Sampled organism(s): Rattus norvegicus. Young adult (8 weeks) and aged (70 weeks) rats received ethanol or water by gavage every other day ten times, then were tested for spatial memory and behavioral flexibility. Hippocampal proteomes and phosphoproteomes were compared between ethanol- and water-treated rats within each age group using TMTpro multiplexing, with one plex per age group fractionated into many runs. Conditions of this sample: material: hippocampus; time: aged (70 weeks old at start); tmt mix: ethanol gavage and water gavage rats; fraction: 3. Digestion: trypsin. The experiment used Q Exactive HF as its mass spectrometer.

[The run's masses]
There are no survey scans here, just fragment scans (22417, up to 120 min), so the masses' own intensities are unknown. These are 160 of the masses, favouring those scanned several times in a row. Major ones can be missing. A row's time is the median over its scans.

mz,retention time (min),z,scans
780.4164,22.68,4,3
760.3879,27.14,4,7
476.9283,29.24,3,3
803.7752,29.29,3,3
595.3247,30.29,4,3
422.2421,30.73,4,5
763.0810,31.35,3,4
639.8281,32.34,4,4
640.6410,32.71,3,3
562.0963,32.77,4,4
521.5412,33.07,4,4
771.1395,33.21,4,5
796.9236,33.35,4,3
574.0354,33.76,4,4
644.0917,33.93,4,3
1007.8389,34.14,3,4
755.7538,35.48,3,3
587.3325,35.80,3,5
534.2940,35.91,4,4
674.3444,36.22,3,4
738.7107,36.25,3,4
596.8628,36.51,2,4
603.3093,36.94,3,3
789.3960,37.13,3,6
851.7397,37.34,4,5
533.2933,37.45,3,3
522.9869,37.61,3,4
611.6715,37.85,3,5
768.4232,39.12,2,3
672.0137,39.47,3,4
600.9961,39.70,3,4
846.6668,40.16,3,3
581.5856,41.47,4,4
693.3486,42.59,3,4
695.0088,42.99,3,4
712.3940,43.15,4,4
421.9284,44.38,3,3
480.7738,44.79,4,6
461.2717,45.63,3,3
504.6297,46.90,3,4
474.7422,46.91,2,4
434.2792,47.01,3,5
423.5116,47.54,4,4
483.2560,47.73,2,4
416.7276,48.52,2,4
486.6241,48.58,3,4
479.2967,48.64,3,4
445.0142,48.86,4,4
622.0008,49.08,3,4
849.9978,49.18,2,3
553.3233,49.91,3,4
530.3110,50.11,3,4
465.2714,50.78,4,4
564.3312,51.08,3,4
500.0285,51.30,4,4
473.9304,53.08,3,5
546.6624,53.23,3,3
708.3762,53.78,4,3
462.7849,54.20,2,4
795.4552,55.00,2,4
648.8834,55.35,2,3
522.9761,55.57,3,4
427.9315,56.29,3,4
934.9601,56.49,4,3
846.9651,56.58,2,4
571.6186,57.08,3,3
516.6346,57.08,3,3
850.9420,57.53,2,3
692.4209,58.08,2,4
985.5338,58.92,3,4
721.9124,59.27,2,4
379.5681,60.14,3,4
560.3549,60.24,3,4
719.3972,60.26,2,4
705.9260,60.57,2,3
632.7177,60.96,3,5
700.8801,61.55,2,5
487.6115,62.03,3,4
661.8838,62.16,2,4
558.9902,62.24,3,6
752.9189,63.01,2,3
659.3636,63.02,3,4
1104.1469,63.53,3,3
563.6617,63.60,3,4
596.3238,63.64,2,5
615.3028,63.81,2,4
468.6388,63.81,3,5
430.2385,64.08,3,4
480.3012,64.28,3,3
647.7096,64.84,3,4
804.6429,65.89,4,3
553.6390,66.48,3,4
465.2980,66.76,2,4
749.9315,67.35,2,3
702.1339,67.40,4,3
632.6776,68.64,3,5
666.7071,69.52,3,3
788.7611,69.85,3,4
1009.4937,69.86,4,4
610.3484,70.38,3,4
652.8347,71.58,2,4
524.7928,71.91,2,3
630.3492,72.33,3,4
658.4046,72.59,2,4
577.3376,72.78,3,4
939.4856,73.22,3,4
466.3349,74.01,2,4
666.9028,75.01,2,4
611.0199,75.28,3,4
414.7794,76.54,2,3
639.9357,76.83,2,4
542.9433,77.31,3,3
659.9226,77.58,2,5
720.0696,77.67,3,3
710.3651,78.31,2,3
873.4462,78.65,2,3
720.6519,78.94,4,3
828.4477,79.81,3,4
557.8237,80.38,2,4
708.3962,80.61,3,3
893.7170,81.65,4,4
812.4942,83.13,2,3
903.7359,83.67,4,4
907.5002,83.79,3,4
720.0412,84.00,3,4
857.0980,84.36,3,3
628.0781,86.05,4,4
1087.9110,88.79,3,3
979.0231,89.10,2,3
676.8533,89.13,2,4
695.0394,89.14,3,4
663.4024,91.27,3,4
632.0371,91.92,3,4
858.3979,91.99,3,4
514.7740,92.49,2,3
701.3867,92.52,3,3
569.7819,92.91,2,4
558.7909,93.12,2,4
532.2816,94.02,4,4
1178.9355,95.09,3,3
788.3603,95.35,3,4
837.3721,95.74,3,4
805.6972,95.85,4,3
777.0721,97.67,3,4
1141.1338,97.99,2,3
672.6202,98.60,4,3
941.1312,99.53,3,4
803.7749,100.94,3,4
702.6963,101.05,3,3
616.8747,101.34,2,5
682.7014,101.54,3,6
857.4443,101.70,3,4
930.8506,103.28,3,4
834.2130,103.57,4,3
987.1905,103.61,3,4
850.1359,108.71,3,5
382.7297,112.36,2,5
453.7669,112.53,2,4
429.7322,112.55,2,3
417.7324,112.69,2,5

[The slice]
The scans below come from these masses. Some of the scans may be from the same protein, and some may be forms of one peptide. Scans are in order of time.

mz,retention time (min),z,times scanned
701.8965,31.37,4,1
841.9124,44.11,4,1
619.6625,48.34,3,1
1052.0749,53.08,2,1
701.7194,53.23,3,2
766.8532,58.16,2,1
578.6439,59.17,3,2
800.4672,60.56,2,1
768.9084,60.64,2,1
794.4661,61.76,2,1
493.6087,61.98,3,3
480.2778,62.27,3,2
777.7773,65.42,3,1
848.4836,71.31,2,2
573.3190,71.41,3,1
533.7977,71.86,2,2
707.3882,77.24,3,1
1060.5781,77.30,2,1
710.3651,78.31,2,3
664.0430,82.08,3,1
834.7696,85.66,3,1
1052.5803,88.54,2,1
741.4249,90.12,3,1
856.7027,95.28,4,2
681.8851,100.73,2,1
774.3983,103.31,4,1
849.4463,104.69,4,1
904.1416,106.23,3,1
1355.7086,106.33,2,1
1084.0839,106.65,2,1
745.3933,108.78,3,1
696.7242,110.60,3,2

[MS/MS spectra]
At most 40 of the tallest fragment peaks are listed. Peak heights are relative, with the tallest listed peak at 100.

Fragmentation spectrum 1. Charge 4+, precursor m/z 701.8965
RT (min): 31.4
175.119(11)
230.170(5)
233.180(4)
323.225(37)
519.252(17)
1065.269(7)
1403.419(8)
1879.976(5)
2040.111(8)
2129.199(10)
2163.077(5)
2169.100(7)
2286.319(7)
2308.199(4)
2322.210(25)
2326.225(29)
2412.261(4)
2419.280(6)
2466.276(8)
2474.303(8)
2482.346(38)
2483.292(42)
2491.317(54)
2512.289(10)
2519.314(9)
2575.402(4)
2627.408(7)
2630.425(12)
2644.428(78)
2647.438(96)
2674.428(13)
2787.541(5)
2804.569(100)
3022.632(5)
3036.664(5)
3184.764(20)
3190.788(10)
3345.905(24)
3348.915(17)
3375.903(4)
Top hit: none found

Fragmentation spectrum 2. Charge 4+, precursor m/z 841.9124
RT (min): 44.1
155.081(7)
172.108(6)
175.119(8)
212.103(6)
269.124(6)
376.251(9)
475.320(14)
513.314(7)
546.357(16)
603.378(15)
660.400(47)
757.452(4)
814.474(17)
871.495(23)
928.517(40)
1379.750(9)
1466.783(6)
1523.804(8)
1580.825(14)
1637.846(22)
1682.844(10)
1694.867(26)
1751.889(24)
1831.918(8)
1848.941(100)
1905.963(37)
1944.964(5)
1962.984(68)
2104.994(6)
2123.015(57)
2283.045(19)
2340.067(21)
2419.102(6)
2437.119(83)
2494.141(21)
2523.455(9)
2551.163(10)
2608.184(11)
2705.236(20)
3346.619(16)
Top hit: [TMTpro]-AVAGGPGGGPGC[Carbamidomethyl]C[Carbamidomethyl]GGPGGGGGSGGGGGPTGGLRPLQR (confident, 99%)
Source protein: Rap guanine nucleotide exchange factor like 1 (Rapgefl1, A0A8J8XFA0)
Peak annotations: 155.081 = internal-GP | 175.119 = y1 | 212.103 = internal-GGP | 269.124 = internal-GGPG | 376.251 = b1 | 475.320 = b2 | 513.314 = y4 | 546.357 = b3 | 603.378 = b4 | 660.400 = b5 | 757.452 = b6 | 814.474 = b7 | 871.495 = b8 | 928.517 = b9 | 1379.750 = y15 | 1466.783 = y16 | 1523.804 = y17 | 1580.825 = y18 | 1637.846 = y19 | 1694.867 = y20 | 1751.889 = y21 | 1831.918 = y22-NH3 | 1848.941 = y22 | 1905.963 = y23 | 1944.964 = y24-H2O | 1962.984 = y24 | 2104.994 = y25-H2O | 2123.015 = y25 | 2283.045 = y26 | 2340.067 = y27 | 2419.102 = y28-H2O | 2437.119 = y28 | 2494.141 = y29 | 2551.163 = y30 | 2608.184 = y31 | 2705.236 = y32

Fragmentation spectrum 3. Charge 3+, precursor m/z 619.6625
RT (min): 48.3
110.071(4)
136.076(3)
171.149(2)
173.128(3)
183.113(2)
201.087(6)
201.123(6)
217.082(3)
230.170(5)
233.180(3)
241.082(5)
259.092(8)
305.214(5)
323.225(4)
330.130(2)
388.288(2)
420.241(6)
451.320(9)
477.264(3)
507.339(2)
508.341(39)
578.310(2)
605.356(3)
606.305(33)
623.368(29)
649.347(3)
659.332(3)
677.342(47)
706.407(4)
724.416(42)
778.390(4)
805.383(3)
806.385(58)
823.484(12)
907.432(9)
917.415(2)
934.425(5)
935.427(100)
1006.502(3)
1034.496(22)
Top hit: [TMTpro]-DDAAVETAEEAK[TMTpro] (tentative, 60%)
Source protein: Biogenesis of lysosome-related organelles complex-1 subunit 2 (Bloc1s2, Q32WR5), if the peptide is right
Peak annotations: 305.214 = cleaved tag | 330.130 = internal-AEE | 420.241 = b1 | 451.320 = y1 | 578.310 = a3 | 606.305 = b3 | 649.347 = a4 | 659.332 = b4-H2O | 677.342 = b4 | 1006.502 = b7

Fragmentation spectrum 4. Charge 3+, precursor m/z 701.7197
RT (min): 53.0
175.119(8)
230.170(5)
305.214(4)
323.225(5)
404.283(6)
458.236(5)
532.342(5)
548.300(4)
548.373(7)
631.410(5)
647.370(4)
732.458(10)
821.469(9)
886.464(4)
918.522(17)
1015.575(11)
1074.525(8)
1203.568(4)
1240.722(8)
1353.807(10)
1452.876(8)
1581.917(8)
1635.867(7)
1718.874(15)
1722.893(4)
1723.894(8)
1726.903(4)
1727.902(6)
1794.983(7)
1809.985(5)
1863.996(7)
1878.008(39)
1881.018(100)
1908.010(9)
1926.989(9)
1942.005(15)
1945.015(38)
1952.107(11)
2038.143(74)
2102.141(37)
Top hit: [TMTpro]-VK[TMTpro]EGMSIVEAM[Oxidation]ER (fairly confident, 90%)
Source protein: Peptidyl-prolyl cis-trans isomerase A (Ppia, P10111)
Peak annotations: 175.119 = y1 | 305.214 = cleaved tag | 404.283 = b1 | 458.236 = y4-CH4SO | 886.464 = y8-CH4SO | 1074.525 = y10-CH4SO | 1203.568 = y11-CH4SO | 1240.722 = b6 | 1353.807 = b7 | 1452.876 = b8 | 1581.917 = b9 | 1635.867 = y12-CH4SO

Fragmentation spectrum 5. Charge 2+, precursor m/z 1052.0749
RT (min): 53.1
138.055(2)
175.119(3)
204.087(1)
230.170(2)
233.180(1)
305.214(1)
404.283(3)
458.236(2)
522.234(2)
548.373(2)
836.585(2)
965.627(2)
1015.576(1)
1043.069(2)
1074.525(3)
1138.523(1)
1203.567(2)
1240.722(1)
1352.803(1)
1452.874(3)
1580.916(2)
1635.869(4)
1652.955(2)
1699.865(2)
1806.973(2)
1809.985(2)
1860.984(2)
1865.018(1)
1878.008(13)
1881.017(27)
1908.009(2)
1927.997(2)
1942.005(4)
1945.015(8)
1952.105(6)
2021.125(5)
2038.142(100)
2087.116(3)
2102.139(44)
The same neutral mass as scan 4, in a different charge state and at about the same time. The peaks in common include scan 4's b1, b6, b8 and y1.
Top hit: [TMTpro]-VK[TMTpro]EGMSIVEAM[Oxidation]ER (fairly confident, 90%)
Source protein: Peptidyl-prolyl cis-trans isomerase A (Ppia, P10111)
Peak annotations: 175.119 = y1 | 305.214 = cleaved tag | 404.283 = b1 | 458.236 = y4-CH4SO | 522.234 = y4 | 836.585 = b2 | 965.627 = b3 | 1043.069 = parent-H2O^2 | 1074.525 = y10-CH4SO | 1138.523 = y10 | 1203.567 = y11-CH4SO | 1240.722 = b6 | 1452.874 = b8 | 1635.869 = y12-CH4SO | 1652.955 = b10 | 1699.865 = y12

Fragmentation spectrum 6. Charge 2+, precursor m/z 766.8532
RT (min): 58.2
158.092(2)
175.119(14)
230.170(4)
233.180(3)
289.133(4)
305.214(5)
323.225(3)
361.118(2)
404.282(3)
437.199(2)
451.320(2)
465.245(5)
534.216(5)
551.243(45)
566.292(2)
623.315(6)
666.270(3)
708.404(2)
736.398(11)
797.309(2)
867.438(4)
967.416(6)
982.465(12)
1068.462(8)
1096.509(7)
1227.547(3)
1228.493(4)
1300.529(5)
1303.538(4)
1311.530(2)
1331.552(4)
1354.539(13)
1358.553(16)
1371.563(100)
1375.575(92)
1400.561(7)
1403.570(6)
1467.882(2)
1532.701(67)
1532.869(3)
Top hit: [TMTpro]-C[Carbamidomethyl]TGLMDNMMR (confident, 99%)
Source protein: NADH dehydrogenase [ubiquinone] 1 subunit C2 (Ndufc2, A6I691)
Peak annotations: 158.092 = y1-NH3 | 175.119 = y1 | 289.133 = y2-NH3 | 305.214 = cleaved tag | 361.118 = internal-MDN | 437.199 = y3 | 465.245 = b1 | 534.216 = y4-NH3 | 551.243 = y4 | 566.292 = b2 | 623.315 = b3 | 666.270 = y5 | 708.404 = a4 | 736.398 = b4 | 797.309 = y6 | 867.438 = b5 | 967.416 = y8 | 982.465 = b6 | 1068.462 = y9 | 1096.509 = b7 | 1227.547 = b8 | 1532.701 = parent

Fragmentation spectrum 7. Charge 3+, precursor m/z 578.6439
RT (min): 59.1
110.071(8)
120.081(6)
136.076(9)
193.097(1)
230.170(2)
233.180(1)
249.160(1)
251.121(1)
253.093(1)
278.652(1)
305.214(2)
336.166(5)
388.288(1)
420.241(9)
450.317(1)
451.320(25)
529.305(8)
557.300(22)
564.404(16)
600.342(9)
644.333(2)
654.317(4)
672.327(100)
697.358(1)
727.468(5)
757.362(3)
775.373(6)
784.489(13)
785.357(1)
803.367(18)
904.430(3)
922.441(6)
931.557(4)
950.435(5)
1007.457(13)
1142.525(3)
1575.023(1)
Top hit: [TMTpro]-DHDMFGYIK[TMTpro] (confident, 99%)
Source protein: NADH dehydrogenase [ubiquinone] 1 subunit C2 (Ndufc2, A6I691)
Peak annotations: 110.071 = imm(H) | 120.081 = imm(F) | 136.076 = imm(Y) | 253.093 = internal-HD | 305.214 = cleaved tag | 420.241 = b1 | 451.320 = y1 | 529.305 = a2 | 557.300 = b2 | 564.404 = y2 | 644.333 = a3 | 654.317 = b3-H2O | 672.327 = b3 | 727.468 = y3 | 775.373 = a4 | 784.489 = y4 | 785.357 = b4-H2O | 803.367 = b4 | 922.441 = a5 | 931.557 = y5 | 950.435 = b5 | 1007.457 = b6

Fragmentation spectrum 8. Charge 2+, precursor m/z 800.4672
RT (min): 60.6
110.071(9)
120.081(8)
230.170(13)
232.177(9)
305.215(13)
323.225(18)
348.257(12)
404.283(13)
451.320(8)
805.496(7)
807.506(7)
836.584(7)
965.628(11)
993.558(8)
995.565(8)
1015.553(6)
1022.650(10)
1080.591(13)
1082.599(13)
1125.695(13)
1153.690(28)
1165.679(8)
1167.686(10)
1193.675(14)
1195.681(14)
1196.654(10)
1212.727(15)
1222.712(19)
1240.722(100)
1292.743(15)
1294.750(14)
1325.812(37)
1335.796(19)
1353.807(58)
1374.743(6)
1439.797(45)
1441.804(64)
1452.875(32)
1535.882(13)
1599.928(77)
Compared with scan 5, this peptide measures about 503.22 Da lighter. Shared peaks include that scan's b1, b2, b3, b6 and b8. Shifted by that mass: that scan's y12 to 1196.654 (y8 here).
Top hit: [TMTpro]-VK[TMTpro]EGMSIVE (confident, 99%)
Source protein: Peptidyl-prolyl cis-trans isomerase A (Ppia, P10111)
Peak annotations: 305.215 = cleaved tag | 404.283 = b1 | 836.584 = b2 | 965.628 = b3 | 1022.650 = b4 | 1125.695 = a5 | 1153.690 = b5 | 1196.654 = y8 | 1212.727 = a6 | 1222.712 = b6-H2O | 1240.722 = b6 | 1325.812 = a7 | 1335.796 = b7-H2O | 1353.807 = b7 | 1452.875 = b8 | 1599.928 = parent

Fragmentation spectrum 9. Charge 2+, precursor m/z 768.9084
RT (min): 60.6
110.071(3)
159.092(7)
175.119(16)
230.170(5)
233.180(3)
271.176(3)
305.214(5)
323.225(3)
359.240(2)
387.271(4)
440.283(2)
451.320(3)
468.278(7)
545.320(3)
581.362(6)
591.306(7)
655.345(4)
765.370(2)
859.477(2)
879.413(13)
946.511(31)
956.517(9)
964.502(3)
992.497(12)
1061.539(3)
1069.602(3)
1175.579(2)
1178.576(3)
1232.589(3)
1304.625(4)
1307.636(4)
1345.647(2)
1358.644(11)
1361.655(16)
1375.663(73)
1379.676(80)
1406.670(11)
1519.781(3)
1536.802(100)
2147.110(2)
Top hit: [TMTpro]-GNN[Deamidated]SSNIWALR (confident, 98%)
Source protein: Beta-adducin (Add2, Q05764)
Peak annotations: 159.092 = imm(W) | 175.119 = y1 | 271.176 = y2-NH3 | 305.214 = cleaved tag | 359.240 = y3 | 545.320 = y4 | 591.306 = b3 | 765.370 = b5 | 859.477 = y7 | 879.413 = b6 | 946.511 = y8 | 964.502 = a7 | 992.497 = b7 | 1061.539 = y9 | 1175.579 = y10 | 1178.576 = b8 | 1232.589 = b9-NH3 | 1536.802 = parent

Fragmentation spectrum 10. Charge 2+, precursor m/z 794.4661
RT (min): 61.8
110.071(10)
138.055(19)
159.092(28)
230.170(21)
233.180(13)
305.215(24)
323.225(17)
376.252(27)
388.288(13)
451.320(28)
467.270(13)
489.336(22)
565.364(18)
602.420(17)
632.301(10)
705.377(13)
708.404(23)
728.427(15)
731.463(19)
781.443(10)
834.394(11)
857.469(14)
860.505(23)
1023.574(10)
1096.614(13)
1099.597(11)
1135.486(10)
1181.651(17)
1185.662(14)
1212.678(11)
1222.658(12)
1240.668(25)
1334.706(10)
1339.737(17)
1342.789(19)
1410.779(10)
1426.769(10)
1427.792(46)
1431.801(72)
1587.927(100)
Top hit: [TMTpro]-ALLEEYNK[TMTpro] (confident, 99%)
Source protein: Dynactin 3-like 1 (Dctn3l1, A0ABK0LUS4)
Peak annotations: 305.215 = cleaved tag | 376.252 = b1 | 451.320 = y1 | 489.336 = b2 | 565.364 = y2 | 602.420 = b3 | 728.427 = y3 | 731.463 = b4 | 857.469 = y4 | 860.505 = b5 | 1023.574 = b6 | 1099.597 = y6 | 1212.678 = y7 | 1587.927 = parent

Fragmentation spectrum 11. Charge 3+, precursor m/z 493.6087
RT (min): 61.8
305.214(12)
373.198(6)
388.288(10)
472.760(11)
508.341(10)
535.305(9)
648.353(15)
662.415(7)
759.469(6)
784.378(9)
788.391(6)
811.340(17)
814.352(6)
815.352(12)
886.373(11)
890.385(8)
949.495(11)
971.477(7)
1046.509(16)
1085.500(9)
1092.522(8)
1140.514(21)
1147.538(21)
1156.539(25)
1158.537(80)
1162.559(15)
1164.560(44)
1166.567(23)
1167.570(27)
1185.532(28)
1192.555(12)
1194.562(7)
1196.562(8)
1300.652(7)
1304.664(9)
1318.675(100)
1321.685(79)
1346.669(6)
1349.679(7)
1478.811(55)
Top hit: none found

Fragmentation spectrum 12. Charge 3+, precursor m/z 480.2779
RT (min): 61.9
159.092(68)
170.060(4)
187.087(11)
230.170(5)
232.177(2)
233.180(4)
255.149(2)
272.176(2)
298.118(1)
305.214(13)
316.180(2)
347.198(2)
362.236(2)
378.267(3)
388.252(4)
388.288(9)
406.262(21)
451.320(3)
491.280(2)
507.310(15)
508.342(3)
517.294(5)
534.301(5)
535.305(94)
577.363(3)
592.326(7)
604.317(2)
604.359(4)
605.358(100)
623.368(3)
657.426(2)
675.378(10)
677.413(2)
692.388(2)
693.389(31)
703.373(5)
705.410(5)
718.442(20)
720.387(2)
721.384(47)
Top hit: [TMTpro]-TEWLD[Dehydrated]GK[TMTpro] (fairly confident, 90%)
Source protein: Peptidyl-prolyl cis-trans isomerase A (Ppia, P10111)
Peak annotations: 159.092 = imm(W) | 305.214 = cleaved tag | 378.267 = a1 | 406.262 = b1 | 451.320 = y1 | 507.310 = a2 | 508.342 = y2 | 535.305 = b2 | 605.358 = y3 | 693.389 = a3 | 703.373 = b3-H2O | 718.442 = y4 | 721.384 = b3

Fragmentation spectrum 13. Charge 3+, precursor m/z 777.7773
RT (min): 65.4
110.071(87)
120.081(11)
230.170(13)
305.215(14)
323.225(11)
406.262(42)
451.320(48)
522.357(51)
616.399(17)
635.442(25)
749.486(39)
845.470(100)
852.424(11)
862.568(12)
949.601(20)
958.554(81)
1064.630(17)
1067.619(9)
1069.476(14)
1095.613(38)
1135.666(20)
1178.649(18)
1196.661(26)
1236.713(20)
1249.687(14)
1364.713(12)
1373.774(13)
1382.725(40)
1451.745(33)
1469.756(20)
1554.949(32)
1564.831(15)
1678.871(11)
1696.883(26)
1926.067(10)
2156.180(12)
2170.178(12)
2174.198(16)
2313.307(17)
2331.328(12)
Top hit: [TMTpro]-TPINDLHTADSLNLAK[TMTpro] (confident, 99%)
Source protein: Beta-adducin (Add2, Q05764)
Peak annotations: 110.071 = imm(H) | 305.215 = cleaved tag | 406.262 = b1 | 451.320 = y1 | 522.357 = y2 | 616.399 = b3 | 635.442 = y3 | 749.486 = y4 | 845.470 = b5 | 862.568 = y5 | 949.601 = y6 | 958.554 = b6 | 1064.630 = y7 | 1067.619 = a7 | 1095.613 = b7 | 1135.666 = y8 | 1178.649 = b8-H2O | 1196.661 = b8 | 1236.713 = y9 | 1249.687 = b9-H2O | 1364.713 = b10-H2O | 1373.774 = y10 | 1382.725 = b10 | 1451.745 = b11-H2O | 1469.756 = b11 | 1564.831 = b12-H2O | 1678.871 = b13-H2O | 1696.883 = b13 | 1926.067 = y15 | 2331.328 = parent

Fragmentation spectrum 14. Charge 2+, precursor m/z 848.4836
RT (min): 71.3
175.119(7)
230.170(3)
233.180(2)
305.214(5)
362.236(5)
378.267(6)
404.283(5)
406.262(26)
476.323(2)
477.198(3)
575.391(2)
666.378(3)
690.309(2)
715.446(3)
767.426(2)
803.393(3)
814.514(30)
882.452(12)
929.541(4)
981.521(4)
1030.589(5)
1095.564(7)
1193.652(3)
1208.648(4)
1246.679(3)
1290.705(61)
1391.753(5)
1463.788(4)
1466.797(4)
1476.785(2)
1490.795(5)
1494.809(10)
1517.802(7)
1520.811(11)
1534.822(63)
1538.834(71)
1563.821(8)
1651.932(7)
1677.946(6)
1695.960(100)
Top hit: [TMTpro]-TPYTDVNIVTIR (confident, 99%)
Source protein: Isocitrate dehydrogenase [NAD] subunit alpha, mitochondrial (Idh3a, Q99NA5)
Peak annotations: 175.119 = y1 | 305.214 = cleaved tag | 378.267 = a1 | 406.262 = b1 | 477.198 = internal-PYTD | 666.378 = b3 | 690.309 = internal-PYTDVN | 715.446 = y6 | 767.426 = b4 | 814.514 = y7 | 882.452 = b5 | 929.541 = y8 | 981.521 = b6 | 1030.589 = y9 | 1095.564 = b7 | 1193.652 = y10 | 1208.648 = b8 | 1290.705 = y11 | 1695.960 = parent

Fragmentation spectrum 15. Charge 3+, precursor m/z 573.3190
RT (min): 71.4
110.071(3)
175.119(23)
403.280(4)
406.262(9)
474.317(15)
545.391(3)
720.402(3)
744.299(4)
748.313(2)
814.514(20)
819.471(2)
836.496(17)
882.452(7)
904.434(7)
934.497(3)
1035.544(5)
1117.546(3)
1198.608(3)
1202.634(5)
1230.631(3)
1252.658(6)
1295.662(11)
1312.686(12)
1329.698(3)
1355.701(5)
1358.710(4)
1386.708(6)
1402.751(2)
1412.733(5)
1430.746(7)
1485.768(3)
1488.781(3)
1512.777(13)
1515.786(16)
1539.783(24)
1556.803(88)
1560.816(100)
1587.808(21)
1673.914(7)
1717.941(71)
Relative to scan 14, this peptide measures about 21.98 Da heavier. Shared peaks include that scan's b1, y1 and y7. Shifted by that mass: scan 14's b5 to 904.434, b7 to 1117.546, b8 to 1230.631, y11 to 1312.686.
Top hit: [TMTpro]-TPYTDVNIVTIR plus a sodium ion in place of a proton (+21.982 Da), site not determined (fairly confident, 90%)
Source protein: Isocitrate dehydrogenase [NAD] subunit alpha, mitochondrial (Idh3a, Q99NA5)
Peak annotations: 175.119 = y1 | 406.262 = b1 | 814.514 = y7 | 904.434 = b5 | 934.497 = y8-NH3 | 1035.544 = y9-NH3 | 1117.546 = b7 | 1198.608 = y10-NH3 | 1202.634 = a8 | 1230.631 = b8 | 1295.662 = y11-NH3 | 1312.686 = y11 | 1329.698 = b9 | 1402.751 = a10 | 1412.733 = b10-H2O | 1430.746 = b10 | 1717.941 = parent

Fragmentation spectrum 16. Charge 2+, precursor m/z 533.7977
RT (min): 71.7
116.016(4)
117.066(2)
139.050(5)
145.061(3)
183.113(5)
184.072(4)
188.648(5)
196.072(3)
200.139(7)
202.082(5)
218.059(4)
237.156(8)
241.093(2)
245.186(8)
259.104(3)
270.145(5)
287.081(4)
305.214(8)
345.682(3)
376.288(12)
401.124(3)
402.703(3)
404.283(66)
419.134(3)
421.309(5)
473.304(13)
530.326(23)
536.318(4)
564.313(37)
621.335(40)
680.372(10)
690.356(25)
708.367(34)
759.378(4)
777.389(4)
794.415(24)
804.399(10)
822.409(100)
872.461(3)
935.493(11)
Top hit: [TMTpro]-VC[Carbamidomethyl]GSNLL (confident, 99%)
Source protein: Myelin proteolipid protein (Plp1, P60203)
Peak annotations: 117.066 = internal-GS-CO | 145.061 = internal-GS | 184.072 = internal-SN-H2O | 202.082 = internal-SN | 218.059 = internal-C[Carbamidomethyl]G | 241.093 = internal-GSN-H2O | 245.186 = y2 | 259.104 = internal-GSN | 305.214 = cleaved tag | 376.288 = a1 | 404.283 = b1 | 419.134 = internal-C[Carbamidomethyl]GSN | 536.318 = a2 | 564.313 = b2 | 621.335 = b3 | 680.372 = a4 | 690.356 = b4-H2O | 708.367 = b4 | 794.415 = a5 | 804.399 = b5-H2O | 822.409 = b5 | 935.493 = b6

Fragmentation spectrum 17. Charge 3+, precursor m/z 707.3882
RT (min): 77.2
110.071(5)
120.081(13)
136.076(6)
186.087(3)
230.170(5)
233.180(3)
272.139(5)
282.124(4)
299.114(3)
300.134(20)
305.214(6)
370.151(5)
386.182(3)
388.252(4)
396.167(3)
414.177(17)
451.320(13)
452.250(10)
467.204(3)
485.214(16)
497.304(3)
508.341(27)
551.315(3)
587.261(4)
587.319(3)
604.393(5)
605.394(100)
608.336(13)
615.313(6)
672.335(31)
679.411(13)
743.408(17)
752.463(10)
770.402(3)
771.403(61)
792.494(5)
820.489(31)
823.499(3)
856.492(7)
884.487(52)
Top hit: [TMTpro]-M[Oxidation]YGVLPW[Oxidation]NAFPGK[TMTpro] (tentative, 60%) / [TMTpro]-M[Oxidation]YGVLP[Oxidation]WNAFPGK[TMTpro] (doubtful, 10%)
Same sequence; the site is what is uncertain.
Source protein: Myelin proteolipid protein (Plp1, P60203), if the peptide is right
Peak annotations, assuming the first: 120.081 = imm(F) | 136.076 = imm(Y) | 186.087 = internal-NA | 272.139 = internal-PW[Oxidation]-CO | 300.134 = internal-PW[Oxidation] | 305.214 = cleaved tag | 414.177 = internal-PW[Oxidation]N | 451.320 = y1 | 452.250 = b1 | 485.214 = internal-PW[Oxidation]NA | 508.341 = y2 | 551.315 = b2-CH4SO | 587.319 = a2 | 605.394 = y3 | 608.336 = b3-CH4SO | 615.313 = b2 | 672.335 = b3 | 743.408 = a4 | 752.463 = y4 | 771.403 = b4 | 820.489 = b5-CH4SO | 823.499 = y5 | 856.492 = a5 | 884.487 = b5

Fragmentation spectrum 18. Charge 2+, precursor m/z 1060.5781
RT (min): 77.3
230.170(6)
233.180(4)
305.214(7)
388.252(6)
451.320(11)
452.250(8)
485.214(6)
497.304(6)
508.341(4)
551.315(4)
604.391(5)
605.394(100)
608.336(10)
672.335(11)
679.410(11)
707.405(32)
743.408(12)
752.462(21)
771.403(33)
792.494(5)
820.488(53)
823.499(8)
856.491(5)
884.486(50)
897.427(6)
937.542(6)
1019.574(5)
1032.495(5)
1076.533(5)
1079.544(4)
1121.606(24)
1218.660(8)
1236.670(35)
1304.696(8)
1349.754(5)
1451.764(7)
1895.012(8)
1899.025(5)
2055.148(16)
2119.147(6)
Top hit: [TMTpro]-M[Oxidation]YGVLPW[Oxidation]NAFPGK[TMTpro] (leaning, 65%) / [TMTpro]-M[Oxidation]YGVLP[Oxidation]WNAFPGK[TMTpro] (doubtful, 10%)
Same sequence; the site is what is uncertain.
Source protein: Myelin proteolipid protein (Plp1, P60203), if the peptide is right
Peak annotations, assuming the first: 305.214 = cleaved tag | 451.320 = y1 | 452.250 = b1 | 485.214 = internal-PW[Oxidation]NA | 508.341 = y2 | 551.315 = b2-CH4SO | 605.394 = y3 | 608.336 = b3-CH4SO | 672.335 = b3 | 707.405 = b4-CH4SO | 743.408 = a4 | 752.462 = y4 | 771.403 = b4 | 820.488 = b5-CH4SO | 823.499 = y5 | 856.491 = a5 | 884.486 = b5 | 937.542 = y6 | 1236.670 = y8 | 1304.696 = b9-CH4SO | 1349.754 = y9 | 1451.764 = b10-CH4SO

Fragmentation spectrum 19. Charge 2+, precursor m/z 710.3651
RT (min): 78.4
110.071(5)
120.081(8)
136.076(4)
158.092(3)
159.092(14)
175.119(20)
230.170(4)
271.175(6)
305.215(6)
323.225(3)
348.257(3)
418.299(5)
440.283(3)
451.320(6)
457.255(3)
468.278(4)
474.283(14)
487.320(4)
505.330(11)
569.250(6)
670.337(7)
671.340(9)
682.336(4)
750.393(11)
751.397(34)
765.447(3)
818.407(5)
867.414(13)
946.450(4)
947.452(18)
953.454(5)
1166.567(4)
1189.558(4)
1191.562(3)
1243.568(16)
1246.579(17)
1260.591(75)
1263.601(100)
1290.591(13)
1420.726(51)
Top hit: [TMTpro]-YSDFEWLR (confident, 99%)
Source protein: Sorting nexin-3 (Snx3, Q5U211)
Peak annotations: 120.081 = imm(F) | 136.076 = imm(Y) | 158.092 = y1-NH3 | 159.092 = imm(W) | 175.119 = y1 | 271.175 = y2-NH3 | 305.215 = cleaved tag | 440.283 = a1 | 457.255 = y3-NH3 | 468.278 = b1 | 474.283 = y3 | 670.337 = b3 | 750.393 = y5 | 946.450 = b5

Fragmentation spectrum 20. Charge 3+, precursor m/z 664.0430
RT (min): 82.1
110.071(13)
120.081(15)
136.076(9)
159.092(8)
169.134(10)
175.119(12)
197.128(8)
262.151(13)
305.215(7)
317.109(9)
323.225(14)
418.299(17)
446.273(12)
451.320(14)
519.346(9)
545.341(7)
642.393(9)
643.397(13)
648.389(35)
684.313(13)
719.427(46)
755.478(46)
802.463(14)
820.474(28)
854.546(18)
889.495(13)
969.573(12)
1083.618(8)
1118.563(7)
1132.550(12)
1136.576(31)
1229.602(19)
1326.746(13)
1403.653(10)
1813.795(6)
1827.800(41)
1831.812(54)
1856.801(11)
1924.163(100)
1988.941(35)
Top hit: [TMTpro]-ITEATSNDVLPVLTGR (confident, 99%)
Source protein: Type II inositol 3,4-bisphosphate 4-phosphatase (Inpp4b, Q9QWG5)
Peak annotations: 169.134 = internal-PV-CO | 175.119 = y1 | 197.128 = internal-PV | 305.215 = cleaved tag | 317.109 = internal-SND | 418.299 = b1 | 446.273 = y4 | 519.346 = b2 | 545.341 = y5 | 642.393 = y6 | 648.389 = b3 | 719.427 = b4 | 755.478 = y7 | 802.463 = b5-H2O | 820.474 = b5 | 854.546 = y8 | 889.495 = b6-H2O | 969.573 = y9 | 1083.618 = y10 | 1118.563 = b8-H2O | 1136.576 = b8

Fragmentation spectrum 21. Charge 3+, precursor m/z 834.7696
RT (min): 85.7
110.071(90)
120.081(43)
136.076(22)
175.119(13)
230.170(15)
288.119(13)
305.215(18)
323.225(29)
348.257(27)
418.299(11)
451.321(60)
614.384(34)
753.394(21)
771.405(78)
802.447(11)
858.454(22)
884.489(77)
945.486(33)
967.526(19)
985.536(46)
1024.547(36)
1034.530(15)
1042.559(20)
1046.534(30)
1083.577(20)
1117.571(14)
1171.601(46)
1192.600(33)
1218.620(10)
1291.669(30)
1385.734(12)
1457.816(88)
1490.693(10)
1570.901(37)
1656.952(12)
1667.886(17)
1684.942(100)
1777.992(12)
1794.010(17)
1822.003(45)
Top hit: [TMTpro]-MATYLTGELTATSEDYK[TMTpro] (confident, 99%)
Source protein: Biogenesis of lysosome-related organelles complex-1 subunit 2 (Bloc1s2, Q32WR5)
Peak annotations: 136.076 = imm(Y) | 288.119 = internal-TGE | 305.215 = cleaved tag | 451.321 = y1 | 614.384 = y2 | 753.394 = b4-H2O | 771.405 = b4 | 858.454 = y4 | 884.489 = b5 | 945.486 = y5 | 967.526 = b6-H2O | 985.536 = b6 | 1024.547 = b7-H2O | 1042.559 = b7 | 1046.534 = y6 | 1117.571 = y7 | 1171.601 = b8 | 1218.620 = y8 | 1385.734 = b10

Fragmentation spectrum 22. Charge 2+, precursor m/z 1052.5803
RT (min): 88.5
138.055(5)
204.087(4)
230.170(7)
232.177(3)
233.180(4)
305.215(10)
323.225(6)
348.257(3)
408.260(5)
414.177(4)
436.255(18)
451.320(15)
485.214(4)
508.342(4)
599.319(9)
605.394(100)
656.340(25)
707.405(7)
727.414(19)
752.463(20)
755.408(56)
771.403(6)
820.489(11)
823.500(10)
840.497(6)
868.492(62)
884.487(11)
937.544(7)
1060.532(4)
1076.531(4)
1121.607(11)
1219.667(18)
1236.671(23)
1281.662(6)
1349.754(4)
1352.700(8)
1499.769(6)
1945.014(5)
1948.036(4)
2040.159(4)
Top hit: [TMTpro]-MYGVLPW[Oxidation]NAFPGK[TMTpro] (fairly confident, 90%) / [TMTpro]-MYGVLP[Oxidation]WNAFPGK[TMTpro] (doubtful, 10%)
Same sequence; the site is what is uncertain.
Source protein: Myelin proteolipid protein (Plp1, P60203)
Peak annotations, assuming the first: 305.215 = cleaved tag | 408.260 = a1 | 414.177 = internal-PW[Oxidation]N | 436.255 = b1 | 451.320 = y1 | 485.214 = internal-PW[Oxidation]NA | 508.342 = y2 | 599.319 = b2 | 605.394 = y3 | 656.340 = b3 | 727.414 = a4 | 752.463 = y4 | 755.408 = b4 | 823.500 = y5 | 840.497 = a5 | 868.492 = b5 | 937.544 = y6 | 1236.671 = y8 | 1281.662 = b8 | 1349.754 = y9 | 1352.700 = b9 | 1499.769 = b10

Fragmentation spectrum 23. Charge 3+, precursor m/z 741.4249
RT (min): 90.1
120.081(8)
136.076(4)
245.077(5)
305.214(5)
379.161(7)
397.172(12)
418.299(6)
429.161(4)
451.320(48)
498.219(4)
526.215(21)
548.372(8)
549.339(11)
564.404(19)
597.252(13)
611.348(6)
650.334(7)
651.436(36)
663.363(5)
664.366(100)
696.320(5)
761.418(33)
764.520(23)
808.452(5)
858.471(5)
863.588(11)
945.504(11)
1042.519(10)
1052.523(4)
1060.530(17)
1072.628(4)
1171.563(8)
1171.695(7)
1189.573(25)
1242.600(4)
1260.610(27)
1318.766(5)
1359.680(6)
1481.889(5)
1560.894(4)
Top hit: [TMTpro]-LMDPPSDEAVVLSIK[TMTpro] (confident, 99%)
Source protein: ATP-dependent DNA/RNA helicase DHX36 (Dhx36, D4A2Z8)
Peak annotations: 245.077 = internal-DE | 305.214 = cleaved tag | 397.172 = internal-DPPS | 418.299 = b1 | 429.161 = internal-PSDE | 451.320 = y1 | 526.215 = internal-PPSDE | 549.339 = b2 | 564.404 = y2 | 597.252 = internal-PPSDEA | 651.436 = y3 | 664.366 = b3 | 761.418 = b4 | 764.520 = y4 | 858.471 = b5 | 863.588 = y5 | 945.504 = b6 | 1042.519 = b7-H2O | 1060.530 = b7 | 1171.563 = b8-H2O | 1189.573 = b8 | 1242.600 = b9-H2O | 1260.610 = b9 | 1359.680 = b10

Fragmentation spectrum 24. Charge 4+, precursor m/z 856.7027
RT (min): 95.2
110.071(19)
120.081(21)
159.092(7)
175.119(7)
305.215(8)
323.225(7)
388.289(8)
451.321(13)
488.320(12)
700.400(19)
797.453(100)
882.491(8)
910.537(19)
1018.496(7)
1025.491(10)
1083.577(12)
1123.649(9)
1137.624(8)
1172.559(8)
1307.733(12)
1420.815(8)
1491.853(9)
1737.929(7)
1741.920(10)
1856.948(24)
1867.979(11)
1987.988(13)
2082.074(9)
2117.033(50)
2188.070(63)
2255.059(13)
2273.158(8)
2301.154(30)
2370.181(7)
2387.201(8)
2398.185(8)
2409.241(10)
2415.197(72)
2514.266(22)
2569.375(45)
Top hit: [TMTpro]-FWEEEFHK[TMTpro]DMEALNVLPPDVLTR (confident, 99%)
Source protein: Cysteine--tRNA ligase, cytoplasmic (Cars1, A6HYC6)
Peak annotations: 110.071 = imm(H) | 120.081 = imm(F) | 159.092 = imm(W) | 175.119 = y1 | 305.215 = cleaved tag | 488.320 = y4 | 700.400 = y6 | 797.453 = y7 | 910.537 = y8 | 1025.491 = b5 | 1123.649 = y10 | 1172.559 = b6 | 1741.920 = b8 | 1856.948 = b9 | 1987.988 = b10 | 2117.033 = b11 | 2188.070 = b12 | 2273.158 = a13 | 2301.154 = b13 | 2387.201 = a14 | 2398.185 = b14-NH3 | 2415.197 = b14 | 2514.266 = b15

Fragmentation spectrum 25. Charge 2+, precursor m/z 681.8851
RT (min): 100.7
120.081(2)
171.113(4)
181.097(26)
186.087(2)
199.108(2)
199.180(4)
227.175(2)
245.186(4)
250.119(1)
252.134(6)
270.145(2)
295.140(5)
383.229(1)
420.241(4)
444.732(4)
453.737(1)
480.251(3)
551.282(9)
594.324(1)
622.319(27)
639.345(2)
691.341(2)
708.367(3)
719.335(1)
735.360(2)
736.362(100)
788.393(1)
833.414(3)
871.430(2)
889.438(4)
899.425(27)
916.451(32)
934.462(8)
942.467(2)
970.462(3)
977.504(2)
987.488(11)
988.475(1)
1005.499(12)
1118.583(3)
Top hit: [TMTpro]-DMANPTALLL (confident, 99%)
Source protein: Isocitrate dehydrogenase [NAD] subunit alpha, mitochondrial (Idh3a, Q99NA5)
Peak annotations: 171.113 = internal-PT-CO | 181.097 = internal-PT-H2O | 186.087 = internal-AN | 199.108 = internal-PT | 227.175 = y2-H2O | 245.186 = y2 | 252.134 = internal-PTA-H2O | 270.145 = internal-PTA | 383.229 = internal-PTAL | 420.241 = b1 | 551.282 = b2 | 594.324 = a3 | 622.319 = b3 | 708.367 = a4 | 719.335 = b4-NH3 | 736.362 = b4 | 833.414 = b5 | 916.451 = b6-H2O | 934.462 = b6 | 977.504 = a7 | 987.488 = b7-H2O | 988.475 = b7-NH3 | 1005.499 = b7 | 1118.583 = b8

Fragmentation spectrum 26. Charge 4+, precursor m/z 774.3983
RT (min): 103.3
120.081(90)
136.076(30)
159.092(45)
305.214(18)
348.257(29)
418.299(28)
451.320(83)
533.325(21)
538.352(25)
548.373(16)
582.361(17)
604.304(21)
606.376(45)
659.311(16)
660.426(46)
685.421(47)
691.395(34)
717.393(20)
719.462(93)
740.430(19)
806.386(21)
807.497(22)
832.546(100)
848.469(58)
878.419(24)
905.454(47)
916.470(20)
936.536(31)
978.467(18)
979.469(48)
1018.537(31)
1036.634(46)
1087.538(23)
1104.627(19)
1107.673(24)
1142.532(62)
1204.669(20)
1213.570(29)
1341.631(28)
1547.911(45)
Top hit: [TMTpro]-DLLSDWLDSTGGSEVTDNSIFSK[TMTpro] (tentative, 60%)
Source protein: Cysteine--tRNA ligase, cytoplasmic (Cars1, A6HYC6), if the peptide is right
Peak annotations: 120.081 = imm(F) | 159.092 = imm(W) | 305.214 = cleaved tag | 451.320 = y1 | 533.325 = b2 | 538.352 = y2 | 685.421 = y3 | 848.469 = b5
Likely co-fragmented peptide: [TMTpro]-ISTILFGAAYTC[Carbamidomethyl]LEAATGR/3 at m/z 773.75, with 604.304 = y6 | 606.376 = b3 | 717.393 = y7 | 719.462 = b4 | 832.546 = b5 | 978.467 = y9 | 1036.634 = b7 | 1107.673 = b8

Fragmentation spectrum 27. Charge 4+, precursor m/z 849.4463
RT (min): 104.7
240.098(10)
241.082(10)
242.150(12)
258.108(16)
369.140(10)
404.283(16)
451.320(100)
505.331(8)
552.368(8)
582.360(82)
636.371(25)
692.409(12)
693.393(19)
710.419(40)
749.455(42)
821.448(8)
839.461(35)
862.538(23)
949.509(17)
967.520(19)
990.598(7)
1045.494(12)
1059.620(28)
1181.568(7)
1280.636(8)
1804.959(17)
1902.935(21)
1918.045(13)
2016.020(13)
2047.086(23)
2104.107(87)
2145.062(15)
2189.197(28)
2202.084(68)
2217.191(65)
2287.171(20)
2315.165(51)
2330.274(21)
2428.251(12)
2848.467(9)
Top hit: [TMTpro]-VTMILQS[Phospho]PSFREELEGLIQEQMK[TMTpro] (fairly confident, 90%)
Source protein: Beta-adducin (Add2, Q05764)
Peak annotations: 240.098 = internal-QE-H2O | 242.150 = internal-LQ | 258.108 = internal-QE | 404.283 = b1 | 451.320 = y1 | 505.331 = b2 | 582.360 = y2 | 636.371 = b3 | 692.409 = y3-H2O | 693.393 = y3-NH3 | 710.419 = y3 | 749.455 = b4 | 821.448 = y4-H2O | 839.461 = y4 | 862.538 = b5 | 949.509 = y5-H2O | 967.520 = y5 | 990.598 = b6 | 1059.620 = b7-H3PO4 | 1804.959 = b13-H3PO4 | 1902.935 = b13 | 1918.045 = b14-H3PO4 | 2016.020 = b14 | 2047.086 = b15-H3PO4 | 2104.107 = b16-H3PO4 | 2145.062 = b15 | 2202.084 = b16 | 2217.191 = b17-H3PO4 | 2287.171 = a17 | 2315.165 = b17 | 2330.274 = b18-H3PO4 | 2428.251 = b18

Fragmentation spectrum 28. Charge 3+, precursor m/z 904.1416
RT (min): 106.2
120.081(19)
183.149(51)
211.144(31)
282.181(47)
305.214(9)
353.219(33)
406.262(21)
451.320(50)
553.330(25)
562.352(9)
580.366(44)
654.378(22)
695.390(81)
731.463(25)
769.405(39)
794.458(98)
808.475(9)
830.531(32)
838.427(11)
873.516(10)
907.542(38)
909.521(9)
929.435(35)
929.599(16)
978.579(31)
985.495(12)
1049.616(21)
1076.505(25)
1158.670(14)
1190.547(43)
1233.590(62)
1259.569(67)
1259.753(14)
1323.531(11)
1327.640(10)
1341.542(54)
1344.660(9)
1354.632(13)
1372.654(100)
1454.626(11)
Top hit: [TMTpro]-GAFPPVWNPLAYLDYNNLWR (tentative, 60%)
Source protein: Amine oxidase [flavin-containing] A (Maoa, P21396), if the peptide is right
Peak annotations: 120.081 = imm(F) | 305.214 = cleaved tag | 769.405 = y12^2 | 873.516 = b6 | 1076.505 = y8-NH3 | 1327.640 = y10

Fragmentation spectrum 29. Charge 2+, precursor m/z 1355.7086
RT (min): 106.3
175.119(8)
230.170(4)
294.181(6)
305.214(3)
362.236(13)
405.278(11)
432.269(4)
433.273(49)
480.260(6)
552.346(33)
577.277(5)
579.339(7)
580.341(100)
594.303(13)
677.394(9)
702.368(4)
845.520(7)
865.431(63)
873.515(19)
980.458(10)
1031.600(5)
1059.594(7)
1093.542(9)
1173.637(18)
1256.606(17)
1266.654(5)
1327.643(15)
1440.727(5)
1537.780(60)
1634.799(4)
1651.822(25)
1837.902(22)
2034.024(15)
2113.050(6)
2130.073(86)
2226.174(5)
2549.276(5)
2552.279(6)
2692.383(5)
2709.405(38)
Top hit: [TMTpro]-GAFPPVWNPLAYLDYNNLWR (confident, 99%)
Source protein: Amine oxidase [flavin-containing] A (Maoa, P21396)
Peak annotations: 175.119 = y1 | 294.181 = internal-PPV | 305.214 = cleaved tag | 362.236 = b1 | 405.278 = a2 | 433.273 = b2 | 480.260 = internal-PPVW | 552.346 = a3 | 580.341 = b3 | 594.303 = internal-PPVWN | 677.394 = b4 | 702.368 = y5 | 845.520 = a6 | 865.431 = y6 | 873.515 = b6 | 980.458 = y7 | 1031.600 = a7 | 1059.594 = b7 | 1093.542 = y8 | 1173.637 = b8 | 1256.606 = y9 | 1327.643 = y10 | 1440.727 = y11 | 1537.780 = y12 | 1634.799 = y13-NH3 | 1651.822 = y13 | 1837.902 = y14 | 2034.024 = y16 | 2113.050 = y17-H2O

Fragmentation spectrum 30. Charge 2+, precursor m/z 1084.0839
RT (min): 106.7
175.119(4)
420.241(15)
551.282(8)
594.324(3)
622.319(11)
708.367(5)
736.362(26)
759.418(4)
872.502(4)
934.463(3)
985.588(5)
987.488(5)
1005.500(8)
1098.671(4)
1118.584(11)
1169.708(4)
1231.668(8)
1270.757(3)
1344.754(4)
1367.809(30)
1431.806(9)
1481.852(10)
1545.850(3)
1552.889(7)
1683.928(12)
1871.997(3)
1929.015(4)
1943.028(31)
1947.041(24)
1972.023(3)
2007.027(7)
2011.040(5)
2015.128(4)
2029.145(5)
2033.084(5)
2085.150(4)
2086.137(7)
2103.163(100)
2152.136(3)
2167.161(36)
Against scan 25, the neutral mass is about 804.40 Da heavier. Shared peaks include that scan's b1, b2, b3, b4, b6, b7 and b8.
Top hit: [TMTpro]-DMANPTALLLSAVM[Oxidation]MLR (tentative, 50%) / [TMTpro]-DMANPTALLLSAVMM[Oxidation]LR (tentative, 50%)
Same sequence; the site is what is uncertain.
Source protein: Isocitrate dehydrogenase [NAD] subunit alpha, mitochondrial (Idh3a, Q99NA5)
Peak annotations, assuming the first: 175.119 = y1 | 420.241 = b1 | 551.282 = b2 | 594.324 = a3 | 622.319 = b3 | 708.367 = a4 | 736.362 = b4 | 759.418 = y7-CH4SO | 872.502 = y8-CH4SO | 934.463 = b6 | 985.588 = y9-CH4SO | 987.488 = b7-H2O | 1005.500 = b7 | 1098.671 = y10-CH4SO | 1118.584 = b8 | 1169.708 = y11-CH4SO | 1231.668 = b9 | 1270.757 = y12-CH4SO | 1344.754 = b10 | 1367.809 = y13-CH4SO | 1481.852 = y14-CH4SO | 1545.850 = y14 | 1552.889 = y15-CH4SO | 1683.928 = y16-CH4SO | 2167.161 = parent

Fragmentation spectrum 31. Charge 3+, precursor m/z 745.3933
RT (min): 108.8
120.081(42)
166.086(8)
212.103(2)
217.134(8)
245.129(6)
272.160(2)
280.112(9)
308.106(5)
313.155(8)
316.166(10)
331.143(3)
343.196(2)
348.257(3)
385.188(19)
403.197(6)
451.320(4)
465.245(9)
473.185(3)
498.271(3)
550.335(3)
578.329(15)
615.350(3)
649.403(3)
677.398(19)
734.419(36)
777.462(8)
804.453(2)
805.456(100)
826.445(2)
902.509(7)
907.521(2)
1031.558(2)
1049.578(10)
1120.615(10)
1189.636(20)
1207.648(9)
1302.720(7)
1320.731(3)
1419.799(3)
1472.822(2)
Top hit: [TMTpro]-C[Carbamidomethyl]LVGAPFASLVATGLC[Carbamidomethyl]FF (confident, 99%)
Source protein: Myelin proteolipid protein (Plp1, P60203)
Peak annotations: 120.081 = imm(F) | 166.086 = y1 | 217.134 = internal-PF-CO | 245.129 = internal-PF | 272.160 = internal-ASL | 280.112 = internal-C[Carbamidomethyl]F-CO | 308.106 = internal-C[Carbamidomethyl]F | 313.155 = y2 | 316.166 = internal-APF | 331.143 = internal-GLC[Carbamidomethyl] | 343.196 = internal-ATGL | 403.197 = internal-PFAS | 465.245 = b1 | 473.185 = y3 | 550.335 = a2 | 578.329 = b2 | 615.350 = internal-PFASLV | 649.403 = a3 | 677.398 = b3 | 734.419 = b4 | 777.462 = a5 | 805.456 = b5 | 902.509 = b6 | 1031.558 = b7-H2O | 1049.578 = b7 | 1120.615 = b8 | 1189.636 = b9-H2O | 1207.648 = b9 | 1302.720 = b10-H2O | 1320.731 = b10 | 1419.799 = b11 | 1472.822 = b12-H2O

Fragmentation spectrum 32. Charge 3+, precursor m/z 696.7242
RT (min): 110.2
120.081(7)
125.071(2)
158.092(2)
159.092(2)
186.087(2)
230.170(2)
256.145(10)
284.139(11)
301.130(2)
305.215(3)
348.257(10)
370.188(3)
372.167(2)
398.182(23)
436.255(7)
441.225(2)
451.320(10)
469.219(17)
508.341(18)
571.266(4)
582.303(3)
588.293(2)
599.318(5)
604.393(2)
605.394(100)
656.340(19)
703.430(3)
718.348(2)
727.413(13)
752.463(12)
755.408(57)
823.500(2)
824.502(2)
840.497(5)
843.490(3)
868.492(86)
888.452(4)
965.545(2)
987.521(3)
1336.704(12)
Against scan 22, the neutral mass is about 16.00 Da lighter. The peaks in common include scan 22's b3, b4, b5, y1, y2, y3, y4 and y5. Moved by the same mass: scan 22's b9 to 1336.704.
Top hit: [TMTpro]-MYGVLPWNAFPGK[TMTpro] (confident, 99%)
Source protein: Myelin proteolipid protein (Plp1, P60203)
Peak annotations: 120.081 = imm(F) | 158.092 = internal-NA-CO | 159.092 = imm(W) | 186.087 = internal-NA | 256.145 = internal-PW-CO | 284.139 = internal-PW | 301.130 = internal-WN | 305.215 = cleaved tag | 372.167 = internal-WNA | 398.182 = internal-PWN | 436.255 = b1 | 451.320 = y1 | 469.219 = internal-PWNA | 508.341 = y2 | 599.318 = b2 | 605.394 = y3 | 656.340 = b3 | 727.413 = a4 | 752.463 = y4 | 755.408 = b4 | 823.500 = y5 | 840.497 = a5 | 868.492 = b5 | 965.545 = b6 | 1336.704 = b9

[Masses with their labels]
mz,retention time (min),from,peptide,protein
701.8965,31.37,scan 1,unassigned,-
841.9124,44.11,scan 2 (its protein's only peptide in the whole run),[TMTpro]-AVAGGPGGGPGC[Carbamidomethyl]C[Carbamidomethyl]GGPGGGGGSGGGGGPTGGLRPLQR,Rapgefl1 (rests on one peptide)
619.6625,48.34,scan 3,[TMTpro]-DDAAVETAEEAK[TMTpro] (uncertain),"Bloc1s2, if the peptide is right"
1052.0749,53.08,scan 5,[TMTpro]-VK[TMTpro]EGMSIVEAM[Oxidation]ER,Ppia
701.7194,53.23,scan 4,[TMTpro]-VK[TMTpro]EGMSIVEAM[Oxidation]ER,Ppia
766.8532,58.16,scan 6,[TMTpro]-C[Carbamidomethyl]TGLMDNMMR,Ndufc2
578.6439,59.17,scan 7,[TMTpro]-DHDMFGYIK[TMTpro],Ndufc2
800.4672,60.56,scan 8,[TMTpro]-VK[TMTpro]EGMSIVE,Ppia
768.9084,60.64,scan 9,[TMTpro]-GNN[Deamidated]SSNIWALR,Add2
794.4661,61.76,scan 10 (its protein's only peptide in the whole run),[TMTpro]-ALLEEYNK[TMTpro],Dctn3l1 (rests on one peptide)
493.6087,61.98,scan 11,unassigned,-
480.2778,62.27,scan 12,[TMTpro]-TEWLD[Dehydrated]GK[TMTpro],Ppia
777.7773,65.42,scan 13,[TMTpro]-TPINDLHTADSLNLAK[TMTpro],Add2
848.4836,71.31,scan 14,[TMTpro]-TPYTDVNIVTIR,Idh3a
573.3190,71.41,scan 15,"[TMTpro]-TPYTDVNIVTIR plus a sodium ion in place of a proton (+21.982 Da), site not determined",Idh3a
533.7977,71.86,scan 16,[TMTpro]-VC[Carbamidomethyl]GSNLL,Plp1
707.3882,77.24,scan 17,[TMTpro]-M[Oxidation]YGVLPW[Oxidation]NAFPGK[TMTpro] (uncertain),"Plp1, if the peptide is right"
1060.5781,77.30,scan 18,[TMTpro]-M[Oxidation]YGVLPW[Oxidation]NAFPGK[TMTpro] (uncertain),"Plp1, if the peptide is right"
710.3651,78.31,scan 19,[TMTpro]-YSDFEWLR,Snx3
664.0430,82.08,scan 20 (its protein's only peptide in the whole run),[TMTpro]-ITEATSNDVLPVLTGR,Inpp4b (rests on one peptide)
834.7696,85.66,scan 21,[TMTpro]-MATYLTGELTATSEDYK[TMTpro],Bloc1s2
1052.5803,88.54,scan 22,[TMTpro]-MYGVLPW[Oxidation]NAFPGK[TMTpro] (site uncertain),Plp1
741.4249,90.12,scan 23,[TMTpro]-LMDPPSDEAVVLSIK[TMTpro],Dhx36
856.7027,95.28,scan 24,[TMTpro]-FWEEEFHK[TMTpro]DMEALNVLPPDVLTR,Cars1
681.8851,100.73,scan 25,[TMTpro]-DMANPTALLL,Idh3a
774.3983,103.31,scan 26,[TMTpro]-DLLSDWLDSTGGSEVTDNSIFSK[TMTpro] (uncertain),"Cars1, if the peptide is right"
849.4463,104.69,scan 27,[TMTpro]-VTMILQS[Phospho]PSFREELEGLIQEQMK[TMTpro],Add2
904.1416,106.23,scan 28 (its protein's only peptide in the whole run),[TMTpro]-GAFPPVWNPLAYLDYNNLWR (uncertain),"Maoa, if the peptide is right (rests on one peptide)"
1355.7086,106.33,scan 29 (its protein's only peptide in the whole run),[TMTpro]-GAFPPVWNPLAYLDYNNLWR,Maoa (rests on one peptide)
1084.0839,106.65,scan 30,[TMTpro]-DMANPTALLLSAVM[Oxidation]MLR (site uncertain),Idh3a
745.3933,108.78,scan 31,[TMTpro]-C[Carbamidomethyl]LVGAPFASLVATGLC[Carbamidomethyl]FF,Plp1
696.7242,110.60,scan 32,[TMTpro]-MYGVLPWNAFPGK[TMTpro],Plp1

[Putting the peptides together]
- Scans 4, 5, 8 and 12: 3 peptides of Peptidyl-prolyl cis-trans isomerase A (Ppia, P10111). These scans cover residues 119-125 and 132-144 of its 164 residues.
- Scans 6 and 7: 2 peptides of NADH dehydrogenase [ubiquinone] 1 subunit C2 (Ndufc2, A6I691). These scans cover residues 40-49 and 87-95 of its 120 residues.
- Scans 9, 13 and 27: 3 peptides of Beta-adducin (Add2, Q05764). These scans cover residues 54-76, 78-88 and 113-128 of its 725 residues.
- Scans 14, 15, 25 and 30: 3 peptides of Isocitrate dehydrogenase [NAD] subunit alpha, mitochondrial (Idh3a, Q99NA5). These scans cover residues 135-146 and 300-316 of its 366 residues.
- Scans 16, 22, 31 and 32: 3 peptides of Myelin proteolipid protein (Plp1, P60203). These scans cover residues 10-27 and 206-225 of its 277 residues. Scans 17 and 18 may belong here too.